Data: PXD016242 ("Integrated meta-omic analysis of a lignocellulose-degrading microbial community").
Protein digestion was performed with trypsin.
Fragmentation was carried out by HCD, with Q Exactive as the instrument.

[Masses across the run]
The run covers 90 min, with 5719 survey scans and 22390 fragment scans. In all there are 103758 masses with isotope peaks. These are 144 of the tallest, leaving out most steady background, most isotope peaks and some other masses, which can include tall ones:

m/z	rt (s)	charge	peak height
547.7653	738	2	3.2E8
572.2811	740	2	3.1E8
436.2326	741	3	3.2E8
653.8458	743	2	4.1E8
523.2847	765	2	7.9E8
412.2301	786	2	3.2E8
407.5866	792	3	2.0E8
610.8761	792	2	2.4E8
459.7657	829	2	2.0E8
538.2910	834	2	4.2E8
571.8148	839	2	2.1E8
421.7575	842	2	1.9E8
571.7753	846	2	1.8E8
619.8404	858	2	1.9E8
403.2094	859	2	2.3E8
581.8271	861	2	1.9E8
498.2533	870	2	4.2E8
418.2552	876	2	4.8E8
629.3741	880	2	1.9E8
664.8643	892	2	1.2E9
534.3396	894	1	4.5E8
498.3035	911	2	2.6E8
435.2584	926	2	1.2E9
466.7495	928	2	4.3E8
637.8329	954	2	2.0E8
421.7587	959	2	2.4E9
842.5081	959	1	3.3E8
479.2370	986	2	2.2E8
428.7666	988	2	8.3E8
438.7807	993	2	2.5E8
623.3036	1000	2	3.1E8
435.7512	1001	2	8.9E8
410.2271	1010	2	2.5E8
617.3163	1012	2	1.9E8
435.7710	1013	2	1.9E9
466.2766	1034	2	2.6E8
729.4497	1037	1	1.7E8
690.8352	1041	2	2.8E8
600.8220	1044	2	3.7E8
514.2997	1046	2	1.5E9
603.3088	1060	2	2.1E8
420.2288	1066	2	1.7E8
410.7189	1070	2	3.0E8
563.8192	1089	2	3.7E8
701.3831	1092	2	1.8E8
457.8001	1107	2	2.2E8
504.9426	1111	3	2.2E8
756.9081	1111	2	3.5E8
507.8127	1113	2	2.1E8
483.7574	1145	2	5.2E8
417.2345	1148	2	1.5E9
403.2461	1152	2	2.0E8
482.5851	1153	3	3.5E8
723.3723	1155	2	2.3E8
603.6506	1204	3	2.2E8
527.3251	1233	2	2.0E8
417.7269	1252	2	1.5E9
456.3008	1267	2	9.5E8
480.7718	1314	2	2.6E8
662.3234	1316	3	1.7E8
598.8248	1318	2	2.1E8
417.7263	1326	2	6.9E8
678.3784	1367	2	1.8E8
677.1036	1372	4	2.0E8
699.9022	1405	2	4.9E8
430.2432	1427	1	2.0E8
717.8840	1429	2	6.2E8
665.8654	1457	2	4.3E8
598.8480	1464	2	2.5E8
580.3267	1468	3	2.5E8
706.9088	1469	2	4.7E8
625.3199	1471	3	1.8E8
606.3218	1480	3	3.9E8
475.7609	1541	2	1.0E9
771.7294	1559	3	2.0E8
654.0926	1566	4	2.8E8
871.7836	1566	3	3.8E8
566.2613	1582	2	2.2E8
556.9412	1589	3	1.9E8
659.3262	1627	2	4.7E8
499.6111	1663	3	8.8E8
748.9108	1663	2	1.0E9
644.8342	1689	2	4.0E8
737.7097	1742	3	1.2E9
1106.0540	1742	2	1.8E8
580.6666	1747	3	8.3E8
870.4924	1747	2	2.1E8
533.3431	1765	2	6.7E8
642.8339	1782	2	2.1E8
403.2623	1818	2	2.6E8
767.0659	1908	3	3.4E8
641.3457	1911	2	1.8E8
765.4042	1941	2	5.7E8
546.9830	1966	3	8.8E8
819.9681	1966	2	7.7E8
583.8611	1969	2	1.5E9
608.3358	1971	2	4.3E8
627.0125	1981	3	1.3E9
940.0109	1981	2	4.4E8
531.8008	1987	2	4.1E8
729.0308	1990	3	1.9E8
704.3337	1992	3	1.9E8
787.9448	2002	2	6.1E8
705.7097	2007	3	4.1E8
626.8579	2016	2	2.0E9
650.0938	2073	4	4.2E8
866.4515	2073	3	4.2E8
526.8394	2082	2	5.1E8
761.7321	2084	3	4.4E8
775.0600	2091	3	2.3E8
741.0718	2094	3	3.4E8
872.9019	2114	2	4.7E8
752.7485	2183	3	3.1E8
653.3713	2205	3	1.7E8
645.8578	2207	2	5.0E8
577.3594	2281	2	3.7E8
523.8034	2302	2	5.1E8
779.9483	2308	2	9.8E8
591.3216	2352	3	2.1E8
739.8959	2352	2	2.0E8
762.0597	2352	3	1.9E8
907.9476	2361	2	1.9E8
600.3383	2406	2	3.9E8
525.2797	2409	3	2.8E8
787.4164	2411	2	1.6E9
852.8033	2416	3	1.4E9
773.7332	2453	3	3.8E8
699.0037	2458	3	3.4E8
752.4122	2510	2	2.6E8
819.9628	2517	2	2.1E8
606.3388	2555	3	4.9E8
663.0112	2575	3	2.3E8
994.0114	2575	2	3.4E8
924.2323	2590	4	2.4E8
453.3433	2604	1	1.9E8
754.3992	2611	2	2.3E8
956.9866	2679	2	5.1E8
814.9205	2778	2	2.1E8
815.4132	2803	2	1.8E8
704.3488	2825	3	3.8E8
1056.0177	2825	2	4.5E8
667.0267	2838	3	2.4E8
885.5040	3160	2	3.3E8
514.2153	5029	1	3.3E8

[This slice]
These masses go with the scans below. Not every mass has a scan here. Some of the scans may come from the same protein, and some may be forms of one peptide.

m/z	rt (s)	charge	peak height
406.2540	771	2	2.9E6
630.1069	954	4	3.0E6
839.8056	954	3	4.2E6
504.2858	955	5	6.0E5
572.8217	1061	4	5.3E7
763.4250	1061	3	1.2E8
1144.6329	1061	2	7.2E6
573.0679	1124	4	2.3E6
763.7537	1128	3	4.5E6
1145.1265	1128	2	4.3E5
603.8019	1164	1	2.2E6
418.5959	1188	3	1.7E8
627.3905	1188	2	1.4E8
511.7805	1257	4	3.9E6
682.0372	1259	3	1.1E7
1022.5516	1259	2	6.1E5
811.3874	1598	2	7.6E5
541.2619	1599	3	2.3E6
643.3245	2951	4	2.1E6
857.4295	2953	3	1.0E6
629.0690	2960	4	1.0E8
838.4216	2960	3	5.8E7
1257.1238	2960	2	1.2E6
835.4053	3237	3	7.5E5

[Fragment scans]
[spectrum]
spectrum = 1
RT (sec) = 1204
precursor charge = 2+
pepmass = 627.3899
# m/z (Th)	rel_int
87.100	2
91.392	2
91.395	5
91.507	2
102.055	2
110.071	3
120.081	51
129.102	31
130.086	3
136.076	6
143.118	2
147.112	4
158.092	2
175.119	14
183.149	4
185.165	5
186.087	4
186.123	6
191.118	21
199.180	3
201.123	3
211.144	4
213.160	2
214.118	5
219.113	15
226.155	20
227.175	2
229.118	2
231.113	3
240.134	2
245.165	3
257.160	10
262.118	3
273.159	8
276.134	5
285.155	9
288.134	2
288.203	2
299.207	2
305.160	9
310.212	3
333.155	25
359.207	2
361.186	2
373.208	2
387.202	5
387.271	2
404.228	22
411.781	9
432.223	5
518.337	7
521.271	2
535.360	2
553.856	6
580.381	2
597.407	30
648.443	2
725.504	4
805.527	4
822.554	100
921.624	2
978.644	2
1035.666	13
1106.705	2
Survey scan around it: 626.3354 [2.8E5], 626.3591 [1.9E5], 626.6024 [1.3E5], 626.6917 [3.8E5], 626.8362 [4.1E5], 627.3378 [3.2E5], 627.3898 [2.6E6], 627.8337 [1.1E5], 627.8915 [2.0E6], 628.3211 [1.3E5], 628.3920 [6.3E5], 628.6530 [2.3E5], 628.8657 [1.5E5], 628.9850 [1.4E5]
Fragment matches:
120.081 → imm. F
158.092 → y1-NH3
175.119 → y1
183.149 → int PI-CO
185.165 → int IV-CO
186.087 → int AGG
191.118 → a2
211.144 → int PI
213.160 → int IV
214.118 → int GGV
219.113 → b2
226.155 → int PK
276.134 → b3
285.155 → int AGGV
288.203 → y2
305.160 → a4
310.212 → int PIV
333.155 → b4
387.271 → y3
404.228 → a5
411.781 → y7++
432.223 → b5
518.337 → y10++
535.360 → int PKPIV
553.856 → y11++
580.381 → y5-NH3
597.407 → y5
648.443 → int PKPIVL
725.504 → y6
805.527 → y7-NH3
822.554 → y7
921.624 → y8
978.644 → y9
1035.666 → y10
1106.705 → y11
Proposed sequence: FAGGVPKPIVLR
Reliability: 99%
Lower-ranked matches: -
From: Aminotransferase (COPRO5265_1194, B5Y9Q5, Coprothermobacter proteolyticus)

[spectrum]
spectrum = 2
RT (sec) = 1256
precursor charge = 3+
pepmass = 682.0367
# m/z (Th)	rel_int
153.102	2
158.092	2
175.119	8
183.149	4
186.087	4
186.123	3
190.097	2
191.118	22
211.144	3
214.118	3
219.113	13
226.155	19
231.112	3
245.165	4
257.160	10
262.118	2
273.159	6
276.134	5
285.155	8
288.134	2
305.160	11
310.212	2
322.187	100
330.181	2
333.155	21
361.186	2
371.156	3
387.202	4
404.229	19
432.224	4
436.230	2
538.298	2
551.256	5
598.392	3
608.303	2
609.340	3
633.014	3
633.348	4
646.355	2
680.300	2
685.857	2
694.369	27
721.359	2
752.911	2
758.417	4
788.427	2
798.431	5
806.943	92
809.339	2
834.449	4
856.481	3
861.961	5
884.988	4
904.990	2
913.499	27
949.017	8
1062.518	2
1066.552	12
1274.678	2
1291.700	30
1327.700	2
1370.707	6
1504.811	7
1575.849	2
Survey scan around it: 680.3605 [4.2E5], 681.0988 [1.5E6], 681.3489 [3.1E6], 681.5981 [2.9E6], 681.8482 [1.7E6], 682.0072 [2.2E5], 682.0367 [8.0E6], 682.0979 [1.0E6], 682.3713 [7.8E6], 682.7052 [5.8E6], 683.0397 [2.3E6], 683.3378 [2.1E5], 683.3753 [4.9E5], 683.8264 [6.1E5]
Against scan 1, this peptide measures about 790.32 Da heavier. Recurring here: that scan's b2, b3, b4, b5 and y1. Shifted by that mass, divided by the ion's charge: that scan's y7++ to 806.943 (y13++ here), y10++ to 913.499 (y16++ here), y11++ to 949.017 (y17++ here).
Fragment matches:
158.092 → y1-NH3
175.119 → y1
183.149 → int PI-CO
186.087 → int AGG
191.118 → a2
211.144 → int PI
214.118 → int GGV
219.113 → b2
226.155 → int PK
276.134 → b3
285.155 → int AGGV
305.160 → y2-NH3
310.212 → int PIV
322.187 → y2
333.155 → b4
404.229 → a5
432.224 → b5
551.256 → y4
633.014 → y17+++
633.348 → y17+++ 13C
680.300 → y5
685.857 → y11-NH3++
694.369 → y11++
758.417 → y12++
798.431 → y13-NH3++
806.943 → y13++
809.339 → y6
856.481 → y14++
861.961 → b16++
884.988 → y15++
904.990 → y16-NH3++
913.499 → y16++
949.017 → y17++
1370.707 → y11-NH3
Proposed sequence: FAGGVPKPIVLREENN[+0.9840]FR
Reliability: 95%
Lower-ranked matches: -
From: Aminotransferase (COPRO5265_1194, B5Y9Q5, Coprothermobacter proteolyticus)

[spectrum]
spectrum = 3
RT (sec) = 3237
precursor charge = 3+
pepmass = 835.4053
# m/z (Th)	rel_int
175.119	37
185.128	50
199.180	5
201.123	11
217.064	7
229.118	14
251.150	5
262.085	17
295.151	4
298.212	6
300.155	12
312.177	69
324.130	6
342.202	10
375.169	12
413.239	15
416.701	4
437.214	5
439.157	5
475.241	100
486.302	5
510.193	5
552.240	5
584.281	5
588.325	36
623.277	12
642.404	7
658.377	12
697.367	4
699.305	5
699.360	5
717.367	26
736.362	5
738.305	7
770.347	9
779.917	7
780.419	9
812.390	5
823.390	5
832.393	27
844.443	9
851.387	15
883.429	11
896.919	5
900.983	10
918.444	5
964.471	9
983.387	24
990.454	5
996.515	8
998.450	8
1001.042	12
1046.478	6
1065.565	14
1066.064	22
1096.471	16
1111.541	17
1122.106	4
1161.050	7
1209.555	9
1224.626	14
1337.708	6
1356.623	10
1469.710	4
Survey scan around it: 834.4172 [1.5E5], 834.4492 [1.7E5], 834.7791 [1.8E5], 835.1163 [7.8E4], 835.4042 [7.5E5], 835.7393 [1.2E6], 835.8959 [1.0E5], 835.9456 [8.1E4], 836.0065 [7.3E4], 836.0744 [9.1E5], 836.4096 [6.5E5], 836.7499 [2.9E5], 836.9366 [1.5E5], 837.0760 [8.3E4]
Fragment matches:
175.119 → y1
185.128 → b2
201.123 → int LD-CO
229.118 → int LD
251.150 → int HL
295.151 → y2-NH3
298.212 → b3
300.155 → int DLA
312.177 → y2
324.130 → int GEH
342.202 → int ILD
413.239 → b4
416.701 → y6++
437.214 → int GEHL
439.157 → int DGEH
475.241 → y3
588.325 → y4
699.360 → y5-H2O
717.367 → y5
832.393 → y6
896.919 → y14++
983.387 → y7
1096.471 → y8
1209.555 → y9
1356.623 → y10
1469.710 → y11
Proposed sequence: AILDLADGEHLFILC[+47.9847]DELYHR
Reliability: 90%
Lower-ranked matches: -
From: Aminotransferase (COPRO5265_1194, B5Y9Q5, Coprothermobacter proteolyticus)

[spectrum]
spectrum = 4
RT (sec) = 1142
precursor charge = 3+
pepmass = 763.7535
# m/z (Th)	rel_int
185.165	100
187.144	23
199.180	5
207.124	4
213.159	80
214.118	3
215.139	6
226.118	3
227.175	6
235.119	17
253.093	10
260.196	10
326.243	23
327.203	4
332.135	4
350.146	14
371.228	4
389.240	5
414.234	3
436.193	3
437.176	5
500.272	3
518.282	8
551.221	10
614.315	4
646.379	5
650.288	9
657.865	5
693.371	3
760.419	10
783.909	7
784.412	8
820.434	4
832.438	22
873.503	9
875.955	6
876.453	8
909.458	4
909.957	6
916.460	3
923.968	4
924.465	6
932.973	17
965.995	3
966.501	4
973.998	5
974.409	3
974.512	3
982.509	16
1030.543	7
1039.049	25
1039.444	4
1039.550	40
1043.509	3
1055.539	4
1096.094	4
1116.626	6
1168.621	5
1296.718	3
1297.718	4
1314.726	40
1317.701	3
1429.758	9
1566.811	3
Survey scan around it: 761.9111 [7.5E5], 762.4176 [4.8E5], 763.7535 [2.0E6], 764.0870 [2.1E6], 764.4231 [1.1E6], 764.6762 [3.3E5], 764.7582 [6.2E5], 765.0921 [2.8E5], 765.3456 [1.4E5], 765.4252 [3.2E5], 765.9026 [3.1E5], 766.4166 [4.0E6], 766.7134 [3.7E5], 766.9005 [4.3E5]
Fragment matches:
185.165 → a2
199.180 → int II-CO
207.124 → int PH-CO
213.159 → b2
214.118 → int VN
227.175 → int II
235.119 → int PH
253.093 → int HN[+0.9840]
260.196 → y2
326.243 → b3
327.203 → int IVN
350.146 → int PHN[+0.9840]
371.228 → y3-H2O
389.240 → y3
414.234 → int IVNS
436.193 → int NSPH
437.176 → int SPHN[+0.9840]
500.272 → y4-H2O
518.282 → y4
646.379 → y5
657.865 → y12++
760.419 → y6
783.909 → y14++
784.412 → y14++ 13C
832.438 → y15++
873.503 → y7
875.955 → y16++
876.453 → y16++ 13C
923.968 → y17-H2O++
924.465 → y17-NH3++
932.973 → y17++
973.998 → y18-NH3++
982.509 → y18++
1030.543 → y19-NH3++
1039.049 → y19++
1039.550 → y19++ 13C
1116.626 → y10
1296.718 → y12-H2O
1297.718 → y12-H2O 13C
1314.726 → y12
1429.758 → y13
1566.811 → y14
Proposed sequence: VIIVNSPHN[+0.9840]PTGSVLNKEELK
Reliability: 99%
Lower-ranked matches: -
From: Aminotransferase (COPRO5265_1194, B5Y9Q5, Coprothermobacter proteolyticus)

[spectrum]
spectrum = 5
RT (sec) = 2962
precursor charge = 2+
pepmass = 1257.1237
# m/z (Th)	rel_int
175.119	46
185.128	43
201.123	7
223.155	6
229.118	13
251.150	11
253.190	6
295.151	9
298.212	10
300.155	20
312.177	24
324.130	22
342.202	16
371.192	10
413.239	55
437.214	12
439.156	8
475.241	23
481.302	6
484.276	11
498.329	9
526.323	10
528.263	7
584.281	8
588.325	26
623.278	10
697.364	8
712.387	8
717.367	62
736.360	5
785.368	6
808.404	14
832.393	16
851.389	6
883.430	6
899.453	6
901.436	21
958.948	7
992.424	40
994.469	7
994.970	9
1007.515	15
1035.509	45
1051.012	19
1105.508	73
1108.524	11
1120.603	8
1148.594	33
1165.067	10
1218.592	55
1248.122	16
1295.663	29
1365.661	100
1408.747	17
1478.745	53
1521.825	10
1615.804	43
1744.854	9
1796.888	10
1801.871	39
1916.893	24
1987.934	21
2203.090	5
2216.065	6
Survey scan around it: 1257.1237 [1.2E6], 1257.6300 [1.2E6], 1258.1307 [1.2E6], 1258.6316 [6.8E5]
Compared with scan 3, this peptide measures about 9.04 Da heavier. The peaks in common include that scan's b3, b4, y1, y2, y3, y4, y5 and y6. Shifted by that mass: scan 3's y7 to 992.424, y8 to 1105.508, y9 to 1218.592, y10 to 1365.661, y11 to 1478.745.
Fragment matches:
175.119 → y1
185.128 → b2
201.123 → int LD-CO
223.155 → int HL-CO
229.118 → int LD
251.150 → int HL
295.151 → y2-NH3
298.212 → b3
300.155 → int DLA
312.177 → y2
324.130 → int GEH
342.202 → int ILD
413.239 → b4
437.214 → int GEHL
439.156 → int DGEH
475.241 → y3
498.329 → a5
526.323 → b5
588.325 → y4
712.387 → b7
717.367 → y5
808.404 → y12++
832.393 → y6
901.436 → y14++
958.948 → y15++
992.424 → y7
994.469 → y16++
994.970 → y16++ 13C
1007.515 → a10
1035.509 → b10
1051.012 → y17++
1105.508 → y8
1108.524 → y18++
1120.603 → a11
1148.594 → b11
1165.067 → y19++
1218.592 → y9
1248.122 → p-H2O++
1295.663 → b12
1365.661 → y10
1408.747 → b13
1478.745 → y11
1521.825 → b14
1615.804 → y12
1744.854 → y13
1796.888 → b16
1801.871 → y14
1916.893 → y15
1987.934 → y16
Proposed sequence: AILDLADGEHLFILC[+57.0215]DELYHR
Reliability: 99%
Lower-ranked matches: -
From: Aminotransferase (COPRO5265_1194, B5Y9Q5, Coprothermobacter proteolyticus)

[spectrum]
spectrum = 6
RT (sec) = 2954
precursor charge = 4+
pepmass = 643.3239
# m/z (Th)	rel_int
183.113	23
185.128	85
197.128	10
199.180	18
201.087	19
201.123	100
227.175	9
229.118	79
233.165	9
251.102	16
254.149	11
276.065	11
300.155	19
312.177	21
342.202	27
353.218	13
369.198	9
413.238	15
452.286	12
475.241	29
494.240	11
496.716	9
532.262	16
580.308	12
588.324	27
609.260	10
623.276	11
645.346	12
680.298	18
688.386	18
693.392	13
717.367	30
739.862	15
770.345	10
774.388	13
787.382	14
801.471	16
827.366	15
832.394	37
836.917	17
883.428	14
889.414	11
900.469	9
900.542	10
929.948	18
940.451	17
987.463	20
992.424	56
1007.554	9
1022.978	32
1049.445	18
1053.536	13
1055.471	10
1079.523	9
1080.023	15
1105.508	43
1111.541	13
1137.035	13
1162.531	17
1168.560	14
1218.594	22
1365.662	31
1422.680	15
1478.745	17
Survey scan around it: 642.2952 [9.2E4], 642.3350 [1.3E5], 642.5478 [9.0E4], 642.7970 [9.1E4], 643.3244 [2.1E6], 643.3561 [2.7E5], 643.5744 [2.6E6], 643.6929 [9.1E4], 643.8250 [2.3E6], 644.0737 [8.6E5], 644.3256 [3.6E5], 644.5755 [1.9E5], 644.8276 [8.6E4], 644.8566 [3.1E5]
Against scan 5, this peptide measures about 57.03 Da heavier. Recurring here: that scan's y4, y5, y6, y7, y8, y9, y10 and y11. Shifted by that mass, divided by the ion's charge: scan 5's y12++ to 836.917, y14++ to 929.948, y15++ to 987.463, y16++ to 1022.978, y17++ to 1079.523.
Fragment matches:
185.128 → b2
199.180 → int IL-CO
201.123 → int LD-CO
227.175 → int IL
229.118 → int LD
276.065 → int C[+57.0215]D
300.155 → int DLA
312.177 → y2
342.202 → int ILD
413.238 → b4
475.241 → y3
496.716 → y7++
588.324 → y4
717.367 → y5
832.394 → y6
836.917 → y12++
929.948 → y14++
987.463 → y15++
992.424 → y7
1022.978 → y16++
1079.523 → y17++
1080.023 → y17++ 13C
1105.508 → y8
1137.035 → y18++
1218.594 → y9
1365.662 → y10
1478.745 → y11
Proposed sequence: AILDLADGEH[+57.0215]LFILC[+57.0215]DELYHR
Reliability: 90%
Lower-ranked matches: -
From: Aminotransferase (COPRO5265_1194, B5Y9Q5, Coprothermobacter proteolyticus)

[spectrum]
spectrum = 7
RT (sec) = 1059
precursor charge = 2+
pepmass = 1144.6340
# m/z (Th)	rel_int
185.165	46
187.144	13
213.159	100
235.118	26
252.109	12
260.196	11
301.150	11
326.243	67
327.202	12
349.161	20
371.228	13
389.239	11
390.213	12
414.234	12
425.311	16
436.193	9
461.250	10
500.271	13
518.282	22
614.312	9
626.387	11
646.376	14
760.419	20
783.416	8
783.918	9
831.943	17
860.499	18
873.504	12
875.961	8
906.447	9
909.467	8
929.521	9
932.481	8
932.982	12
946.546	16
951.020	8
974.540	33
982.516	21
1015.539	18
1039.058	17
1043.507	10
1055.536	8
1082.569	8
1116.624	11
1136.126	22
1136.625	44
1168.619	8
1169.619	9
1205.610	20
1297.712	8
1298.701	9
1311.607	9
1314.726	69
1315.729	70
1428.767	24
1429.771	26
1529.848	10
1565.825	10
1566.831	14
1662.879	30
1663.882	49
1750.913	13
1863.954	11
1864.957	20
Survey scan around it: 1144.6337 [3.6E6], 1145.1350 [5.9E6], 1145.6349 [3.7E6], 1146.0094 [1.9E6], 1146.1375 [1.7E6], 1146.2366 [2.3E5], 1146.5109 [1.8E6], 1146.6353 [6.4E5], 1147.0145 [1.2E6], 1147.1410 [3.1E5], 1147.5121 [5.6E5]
Against scan 4, the neutral mass is about 0.99 Da lighter. Shared peaks include scan 4's y2, y3, y4, y5, y6, y7, y10 and y12. Moved by the same mass, divided by the ion's charge: scan 4's y13 to 1428.767, y14 to 1565.825, y14++ to 783.416, y15++ to 831.943, y17++ to 932.481.
Fragment matches:
185.165 → a2
213.159 → b2
235.118 → int PH
252.109 → int HN
260.196 → y2
301.150 → int VNS
326.243 → b3
327.202 → int IVN
349.161 → int PHN
371.228 → y3-H2O
389.239 → y3
414.234 → int IVNS
425.311 → b4
436.193 → int NSPH
500.271 → y4-H2O
518.282 → y4
626.387 → b6
646.376 → y5
760.419 → y6
783.416 → y14++
783.918 → y14++ 13C
831.943 → y15++
860.499 → b8
873.504 → y7
932.481 → y17++
932.982 → y17++ 13C
946.546 → a9
974.540 → b9
1116.624 → y10
1136.126 → p-NH3++
1136.625 → p-NH3++ 13C
1314.726 → y12
1315.729 → y12 13C
1428.767 → y13
1429.771 → y13 13C
1565.825 → y14
1566.831 → y14 13C
1662.879 → y15
1663.882 → y15 13C
1863.954 → y17
1864.957 → y17 13C
Proposed sequence: VIIVNSPHNPTGSVLNKEELK
Reliability: 99%
Lower-ranked matches: -
From: Aminotransferase (COPRO5265_1194, B5Y9Q5, Coprothermobacter proteolyticus)

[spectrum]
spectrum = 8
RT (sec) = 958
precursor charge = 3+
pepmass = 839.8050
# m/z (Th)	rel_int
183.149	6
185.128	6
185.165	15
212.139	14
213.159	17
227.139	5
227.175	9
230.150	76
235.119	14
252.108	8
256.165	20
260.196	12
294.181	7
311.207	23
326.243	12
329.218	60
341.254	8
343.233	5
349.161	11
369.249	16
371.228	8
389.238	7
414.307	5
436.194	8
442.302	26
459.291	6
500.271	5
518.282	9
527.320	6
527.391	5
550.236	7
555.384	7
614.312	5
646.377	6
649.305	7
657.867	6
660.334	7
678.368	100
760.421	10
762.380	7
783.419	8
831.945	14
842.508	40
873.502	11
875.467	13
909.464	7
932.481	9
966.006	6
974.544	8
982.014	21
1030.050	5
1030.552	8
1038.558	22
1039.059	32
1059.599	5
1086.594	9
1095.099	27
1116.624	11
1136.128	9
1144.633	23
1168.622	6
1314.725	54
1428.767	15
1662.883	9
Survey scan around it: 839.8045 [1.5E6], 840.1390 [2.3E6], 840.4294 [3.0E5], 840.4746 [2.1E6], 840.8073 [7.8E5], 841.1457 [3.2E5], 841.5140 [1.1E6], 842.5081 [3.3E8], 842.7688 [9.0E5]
Relative to scan 7, this peptide measures about 229.14 Da heavier. Recurring here: scan 7's y7, y10, y12, y13, y14++, y15, y15++ and y17++. Moved by the same mass: that scan's b2 to 442.302 (b4 here), b3 to 555.384 (b5 here).
Fragment matches:
185.165 → int VI-CO
212.139 → b2-H2O
213.159 → int VI
227.175 → int II
230.150 → b2
235.119 → int PH
252.108 → int HN
260.196 → y2
311.207 → b3-H2O
326.243 → int VII
329.218 → b3
341.254 → int KVI
349.161 → int PHN
371.228 → y3-H2O
389.238 → y3
414.307 → a4
436.194 → int NSPH
442.302 → b4
500.271 → y4-H2O
518.282 → y4
527.391 → a5
555.384 → b5
646.377 → y5
657.867 → y12++
760.421 → y6
783.419 → y14++
831.945 → y15++
873.502 → y7
875.467 → y16++
932.481 → y17++
982.014 → y18++
1030.050 → y19-NH3++
1030.552 → y19-NH3++ 13C
1038.558 → y19++
1039.059 → y19++ 13C
1059.599 → y9
1086.594 → y20-NH3++
1095.099 → y20++
1116.624 → y10
1136.128 → y21-NH3++
1144.633 → y21++
1314.725 → y12
1428.767 → y13
1662.883 → y15
Proposed sequence: TKVIIVNSPHNPTGSVLNKEELK
Reliability: 99%
Lower-ranked matches: -
From: Aminotransferase (COPRO5265_1194, B5Y9Q5, Coprothermobacter proteolyticus)

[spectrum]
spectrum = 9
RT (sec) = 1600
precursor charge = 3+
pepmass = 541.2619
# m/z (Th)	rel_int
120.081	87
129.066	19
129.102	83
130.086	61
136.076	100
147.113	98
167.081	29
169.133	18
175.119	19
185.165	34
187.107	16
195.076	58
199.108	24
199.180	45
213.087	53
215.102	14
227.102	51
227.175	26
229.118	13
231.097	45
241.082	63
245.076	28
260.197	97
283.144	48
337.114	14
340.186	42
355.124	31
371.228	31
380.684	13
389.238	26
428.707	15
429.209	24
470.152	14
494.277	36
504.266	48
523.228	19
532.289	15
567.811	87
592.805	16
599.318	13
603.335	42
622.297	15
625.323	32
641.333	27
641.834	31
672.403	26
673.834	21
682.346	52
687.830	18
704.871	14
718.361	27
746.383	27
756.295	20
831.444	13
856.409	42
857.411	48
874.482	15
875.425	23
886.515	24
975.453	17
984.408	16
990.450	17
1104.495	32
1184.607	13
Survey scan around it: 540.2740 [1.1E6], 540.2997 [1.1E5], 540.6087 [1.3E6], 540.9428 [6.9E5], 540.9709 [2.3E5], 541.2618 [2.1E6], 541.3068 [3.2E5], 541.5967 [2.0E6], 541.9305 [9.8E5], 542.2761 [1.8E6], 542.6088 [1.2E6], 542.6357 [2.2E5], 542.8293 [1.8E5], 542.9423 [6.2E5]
Fragment matches:
120.081 → imm. F
129.102 → y1-H2O
130.086 → y1-NH3
147.113 → y1
187.107 → int DV-CO
215.102 → int DV
229.118 → int LD
231.097 → a2
241.082 → b2-H2O
245.076 → int DE
260.197 → y2
355.124 → b3-H2O
371.228 → y3-H2O
389.238 → y3
470.152 → b4-H2O
494.277 → y8++
504.266 → y4
532.289 → int N[+0.9840]FRL
567.811 → y9++
603.335 → y5
625.323 → y10++
673.834 → y11-NH3++
682.346 → y11++
718.361 → y6
831.444 → y7
Proposed sequence: EENN[+0.9840]FRLDVDELK
Reliability: 99%
Lower-ranked matches: -
From: Aminotransferase (COPRO5265_1194, B5Y9Q5, Coprothermobacter proteolyticus)

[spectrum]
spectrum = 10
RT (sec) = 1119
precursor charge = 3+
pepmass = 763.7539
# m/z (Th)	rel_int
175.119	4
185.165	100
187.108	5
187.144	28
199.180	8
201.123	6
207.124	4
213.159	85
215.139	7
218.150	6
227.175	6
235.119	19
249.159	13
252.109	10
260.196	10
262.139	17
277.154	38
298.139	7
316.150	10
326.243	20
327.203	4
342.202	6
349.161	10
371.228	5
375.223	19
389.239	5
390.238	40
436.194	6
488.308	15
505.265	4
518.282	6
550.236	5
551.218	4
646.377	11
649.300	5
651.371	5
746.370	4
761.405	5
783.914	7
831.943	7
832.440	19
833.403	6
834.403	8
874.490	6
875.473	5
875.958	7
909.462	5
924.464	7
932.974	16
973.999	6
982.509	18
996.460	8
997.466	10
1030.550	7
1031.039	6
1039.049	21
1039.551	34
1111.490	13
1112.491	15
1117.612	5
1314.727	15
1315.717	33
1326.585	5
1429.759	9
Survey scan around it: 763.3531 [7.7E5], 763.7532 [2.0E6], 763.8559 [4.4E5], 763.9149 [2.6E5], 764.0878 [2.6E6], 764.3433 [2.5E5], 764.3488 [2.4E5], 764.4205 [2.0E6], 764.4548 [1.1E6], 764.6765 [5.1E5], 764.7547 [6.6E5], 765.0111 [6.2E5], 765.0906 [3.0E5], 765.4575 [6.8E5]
Same precursor as scan 4 and at about the same time. A modification may sit on another residue here, which would move the fragments between the two sites. Recurring here: that scan's y5, y13, y14++, y15++, y16++, y17++, y18++ and y19++.
Fragment matches:
185.165 → a2
187.108 → int SV
199.180 → int II-CO
207.124 → int PH-CO
213.159 → b2
227.175 → int II
235.119 → int PH
252.109 → int HN
260.196 → y2
326.243 → b3
327.203 → int IVN
349.161 → int PHN
371.228 → y3-H2O
389.239 → y3
436.194 → int NSPH
518.282 → y4
646.377 → y5
761.405 → y6
783.914 → y14++
832.440 → y15++
874.490 → y7
875.958 → y16++
924.464 → y17-NH3++
932.974 → y17++
973.999 → y18-NH3++
982.509 → y18++
1030.550 → y19-NH3++
1039.049 → y19++
1039.551 → y19++ 13C
1117.612 → y10
1315.717 → y12
1429.759 → y13
Proposed sequence: VIIVNSPHNPTGSVLN[+0.9840]KEELK
Reliability: 99%
Lower-ranked matches: -
From: Aminotransferase (COPRO5265_1194, B5Y9Q5, Coprothermobacter proteolyticus)

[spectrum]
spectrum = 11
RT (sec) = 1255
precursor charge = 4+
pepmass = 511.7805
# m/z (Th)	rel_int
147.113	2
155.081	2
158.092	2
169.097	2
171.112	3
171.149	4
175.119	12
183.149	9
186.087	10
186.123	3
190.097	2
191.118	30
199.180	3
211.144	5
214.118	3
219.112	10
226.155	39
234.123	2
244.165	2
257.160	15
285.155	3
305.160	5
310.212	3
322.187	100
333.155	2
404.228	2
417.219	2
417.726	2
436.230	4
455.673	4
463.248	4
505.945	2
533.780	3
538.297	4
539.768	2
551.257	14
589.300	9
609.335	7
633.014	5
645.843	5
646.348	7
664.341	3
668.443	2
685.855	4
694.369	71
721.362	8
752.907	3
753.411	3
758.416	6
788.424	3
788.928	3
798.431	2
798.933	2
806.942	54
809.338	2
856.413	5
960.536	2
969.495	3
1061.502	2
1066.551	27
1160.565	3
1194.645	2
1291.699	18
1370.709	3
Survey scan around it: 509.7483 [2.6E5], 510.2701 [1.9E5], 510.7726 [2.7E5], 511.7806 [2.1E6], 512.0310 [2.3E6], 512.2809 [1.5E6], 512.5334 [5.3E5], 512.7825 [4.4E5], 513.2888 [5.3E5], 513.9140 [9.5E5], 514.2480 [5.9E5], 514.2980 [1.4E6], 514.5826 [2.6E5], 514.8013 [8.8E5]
The same neutral mass as scan 2, in a different charge state and at about the same time. Shared peaks include scan 2's y1, y2, y4, y6, y11++, y12++, y13++ and y17+++.
Fragment matches:
158.092 → y1-NH3
175.119 → y1
183.149 → int PI-CO
186.087 → int AGG
191.118 → a2
211.144 → int PI
214.118 → int GGV
219.112 → b2
226.155 → int PK
285.155 → int AGGV
305.160 → y2-NH3
310.212 → int PIV
322.187 → y2
333.155 → b4
463.248 → y11+++
505.945 → y12+++
538.297 → y13+++
539.768 → y8++
551.257 → y4
589.300 → y9++
609.335 → y16+++
633.014 → y17+++
645.843 → y10++
646.348 → y10++ 13C
685.855 → y11-NH3++
694.369 → y11++
758.416 → y12++
798.431 → y13-NH3++
798.933 → y13-NH3++ 13C
806.942 → y13++
809.338 → y6
1061.502 → y8-NH3
1160.565 → y9-NH3
1370.709 → y11-NH3
Proposed sequence: FAGGVPKPIVLREENN[+0.9840]FR
Reliability: 65%
Lower-ranked matches: FAGGVPKPIVLREEN[+0.9840]NFR (35%)
From: Aminotransferase (COPRO5265_1194, B5Y9Q5, Coprothermobacter proteolyticus)

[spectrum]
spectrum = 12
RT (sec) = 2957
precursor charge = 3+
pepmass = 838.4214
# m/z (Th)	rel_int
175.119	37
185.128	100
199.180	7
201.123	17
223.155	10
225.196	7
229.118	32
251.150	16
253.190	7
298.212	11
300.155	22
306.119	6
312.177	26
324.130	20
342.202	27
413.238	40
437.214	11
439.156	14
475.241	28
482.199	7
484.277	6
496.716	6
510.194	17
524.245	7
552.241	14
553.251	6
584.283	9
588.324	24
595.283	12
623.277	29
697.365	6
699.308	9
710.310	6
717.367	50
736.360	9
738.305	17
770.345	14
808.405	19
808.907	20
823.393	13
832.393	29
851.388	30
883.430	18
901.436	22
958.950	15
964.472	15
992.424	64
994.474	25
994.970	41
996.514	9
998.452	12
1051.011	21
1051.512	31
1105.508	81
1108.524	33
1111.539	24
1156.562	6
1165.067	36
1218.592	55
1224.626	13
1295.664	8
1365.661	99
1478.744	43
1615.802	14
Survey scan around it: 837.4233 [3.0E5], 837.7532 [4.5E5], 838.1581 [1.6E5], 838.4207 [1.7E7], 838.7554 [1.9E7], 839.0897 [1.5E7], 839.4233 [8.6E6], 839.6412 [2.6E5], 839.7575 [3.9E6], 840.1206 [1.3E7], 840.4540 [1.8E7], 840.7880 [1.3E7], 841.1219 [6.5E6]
Same neutral mass as scan 5, at another charge and at about the same time. The peaks in common include scan 5's y12, y12++, y14++, y15++, y16++, y17++, y18++ and y19++.
Fragment matches:
175.119 → y1
185.128 → b2
201.123 → int LD-CO
223.155 → int HL-CO
229.118 → int LD
251.150 → int HL
298.212 → b3
300.155 → int DLA
306.119 → int GEH-H2O
312.177 → y2
324.130 → int GEH
342.202 → int ILD
413.238 → b4
437.214 → int GEHL
439.156 → int DGEH
475.241 → y3
496.716 → y7++
588.324 → y4
717.367 → y5
808.405 → y12++
808.907 → y12++ 13C
832.393 → y6
901.436 → y14++
958.950 → y15++
992.424 → y7
994.474 → y16++
994.970 → y16++ 13C
1051.011 → y17++
1051.512 → y17++ 13C
1105.508 → y8
1108.524 → y18++
1156.562 → y19-NH3++
1165.067 → y19++
1218.592 → y9
1295.664 → b12
1365.661 → y10
1478.744 → y11
1615.802 → y12
Proposed sequence: AILDLADGEHLFILC[+57.0215]DELYHR
Reliability: 99%
Lower-ranked matches: -
From: Aminotransferase (COPRO5265_1194, B5Y9Q5, Coprothermobacter proteolyticus)

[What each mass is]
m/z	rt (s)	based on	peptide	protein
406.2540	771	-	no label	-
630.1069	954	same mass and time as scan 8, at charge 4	TKVIIVNSPHNPTGSVLNKEELK	Aminotransferase (B5Y9Q5)
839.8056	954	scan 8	TKVIIVNSPHNPTGSVLNKEELK	Aminotransferase (B5Y9Q5)
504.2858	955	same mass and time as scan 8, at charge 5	TKVIIVNSPHNPTGSVLNKEELK	Aminotransferase (B5Y9Q5)
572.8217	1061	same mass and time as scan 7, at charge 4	VIIVNSPHNPTGSVLNKEELK	Aminotransferase (B5Y9Q5)
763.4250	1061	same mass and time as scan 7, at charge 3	VIIVNSPHNPTGSVLNKEELK	Aminotransferase (B5Y9Q5)
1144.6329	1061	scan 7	VIIVNSPHNPTGSVLNKEELK	Aminotransferase (B5Y9Q5)
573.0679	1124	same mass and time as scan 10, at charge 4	VIIVNSPHNPTGSVLN[+0.9840]KEELK	Aminotransferase (B5Y9Q5)
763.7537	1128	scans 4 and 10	VIIVNSPHNPTGSVLN[+0.9840]KEELK	Aminotransferase (B5Y9Q5)
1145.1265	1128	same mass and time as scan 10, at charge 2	VIIVNSPHNPTGSVLN[+0.9840]KEELK	Aminotransferase (B5Y9Q5)
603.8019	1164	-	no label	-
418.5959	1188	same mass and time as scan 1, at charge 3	FAGGVPKPIVLR	Aminotransferase (B5Y9Q5)
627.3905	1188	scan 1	FAGGVPKPIVLR	Aminotransferase (B5Y9Q5)
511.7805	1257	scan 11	FAGGVPKPIVLREENN[+0.9840]FR (site uncertain)	Aminotransferase (B5Y9Q5)
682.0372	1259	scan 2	FAGGVPKPIVLREENN[+0.9840]FR	Aminotransferase (B5Y9Q5)
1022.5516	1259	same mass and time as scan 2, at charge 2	FAGGVPKPIVLREENN[+0.9840]FR	Aminotransferase (B5Y9Q5)
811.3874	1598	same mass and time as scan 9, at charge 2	EENN[+0.9840]FRLDVDELK	Aminotransferase (B5Y9Q5)
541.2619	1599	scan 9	EENN[+0.9840]FRLDVDELK	Aminotransferase (B5Y9Q5)
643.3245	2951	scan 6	AILDLADGEH[+57.0215]LFILC[+57.0215]DELYHR	Aminotransferase (B5Y9Q5)
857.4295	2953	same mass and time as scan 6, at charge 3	AILDLADGEH[+57.0215]LFILC[+57.0215]DELYHR	Aminotransferase (B5Y9Q5)
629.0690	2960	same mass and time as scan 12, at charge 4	AILDLADGEHLFILC[+57.0215]DELYHR	Aminotransferase (B5Y9Q5)
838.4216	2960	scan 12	AILDLADGEHLFILC[+57.0215]DELYHR	Aminotransferase (B5Y9Q5)
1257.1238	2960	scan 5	AILDLADGEHLFILC[+57.0215]DELYHR	Aminotransferase (B5Y9Q5)
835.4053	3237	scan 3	AILDLADGEHLFILC[+47.9847]DELYHR	Aminotransferase (B5Y9Q5)

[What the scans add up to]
- Scans 1, 2, 3, 4, 5, 6, 7, 8, 9, 10, 11 and 12: 6 peptides of Aminotransferase (COPRO5265_1194, B5Y9Q5, Coprothermobacter proteolyticus). These scans cover residues 134-158 and 165-208 of its 391 residues.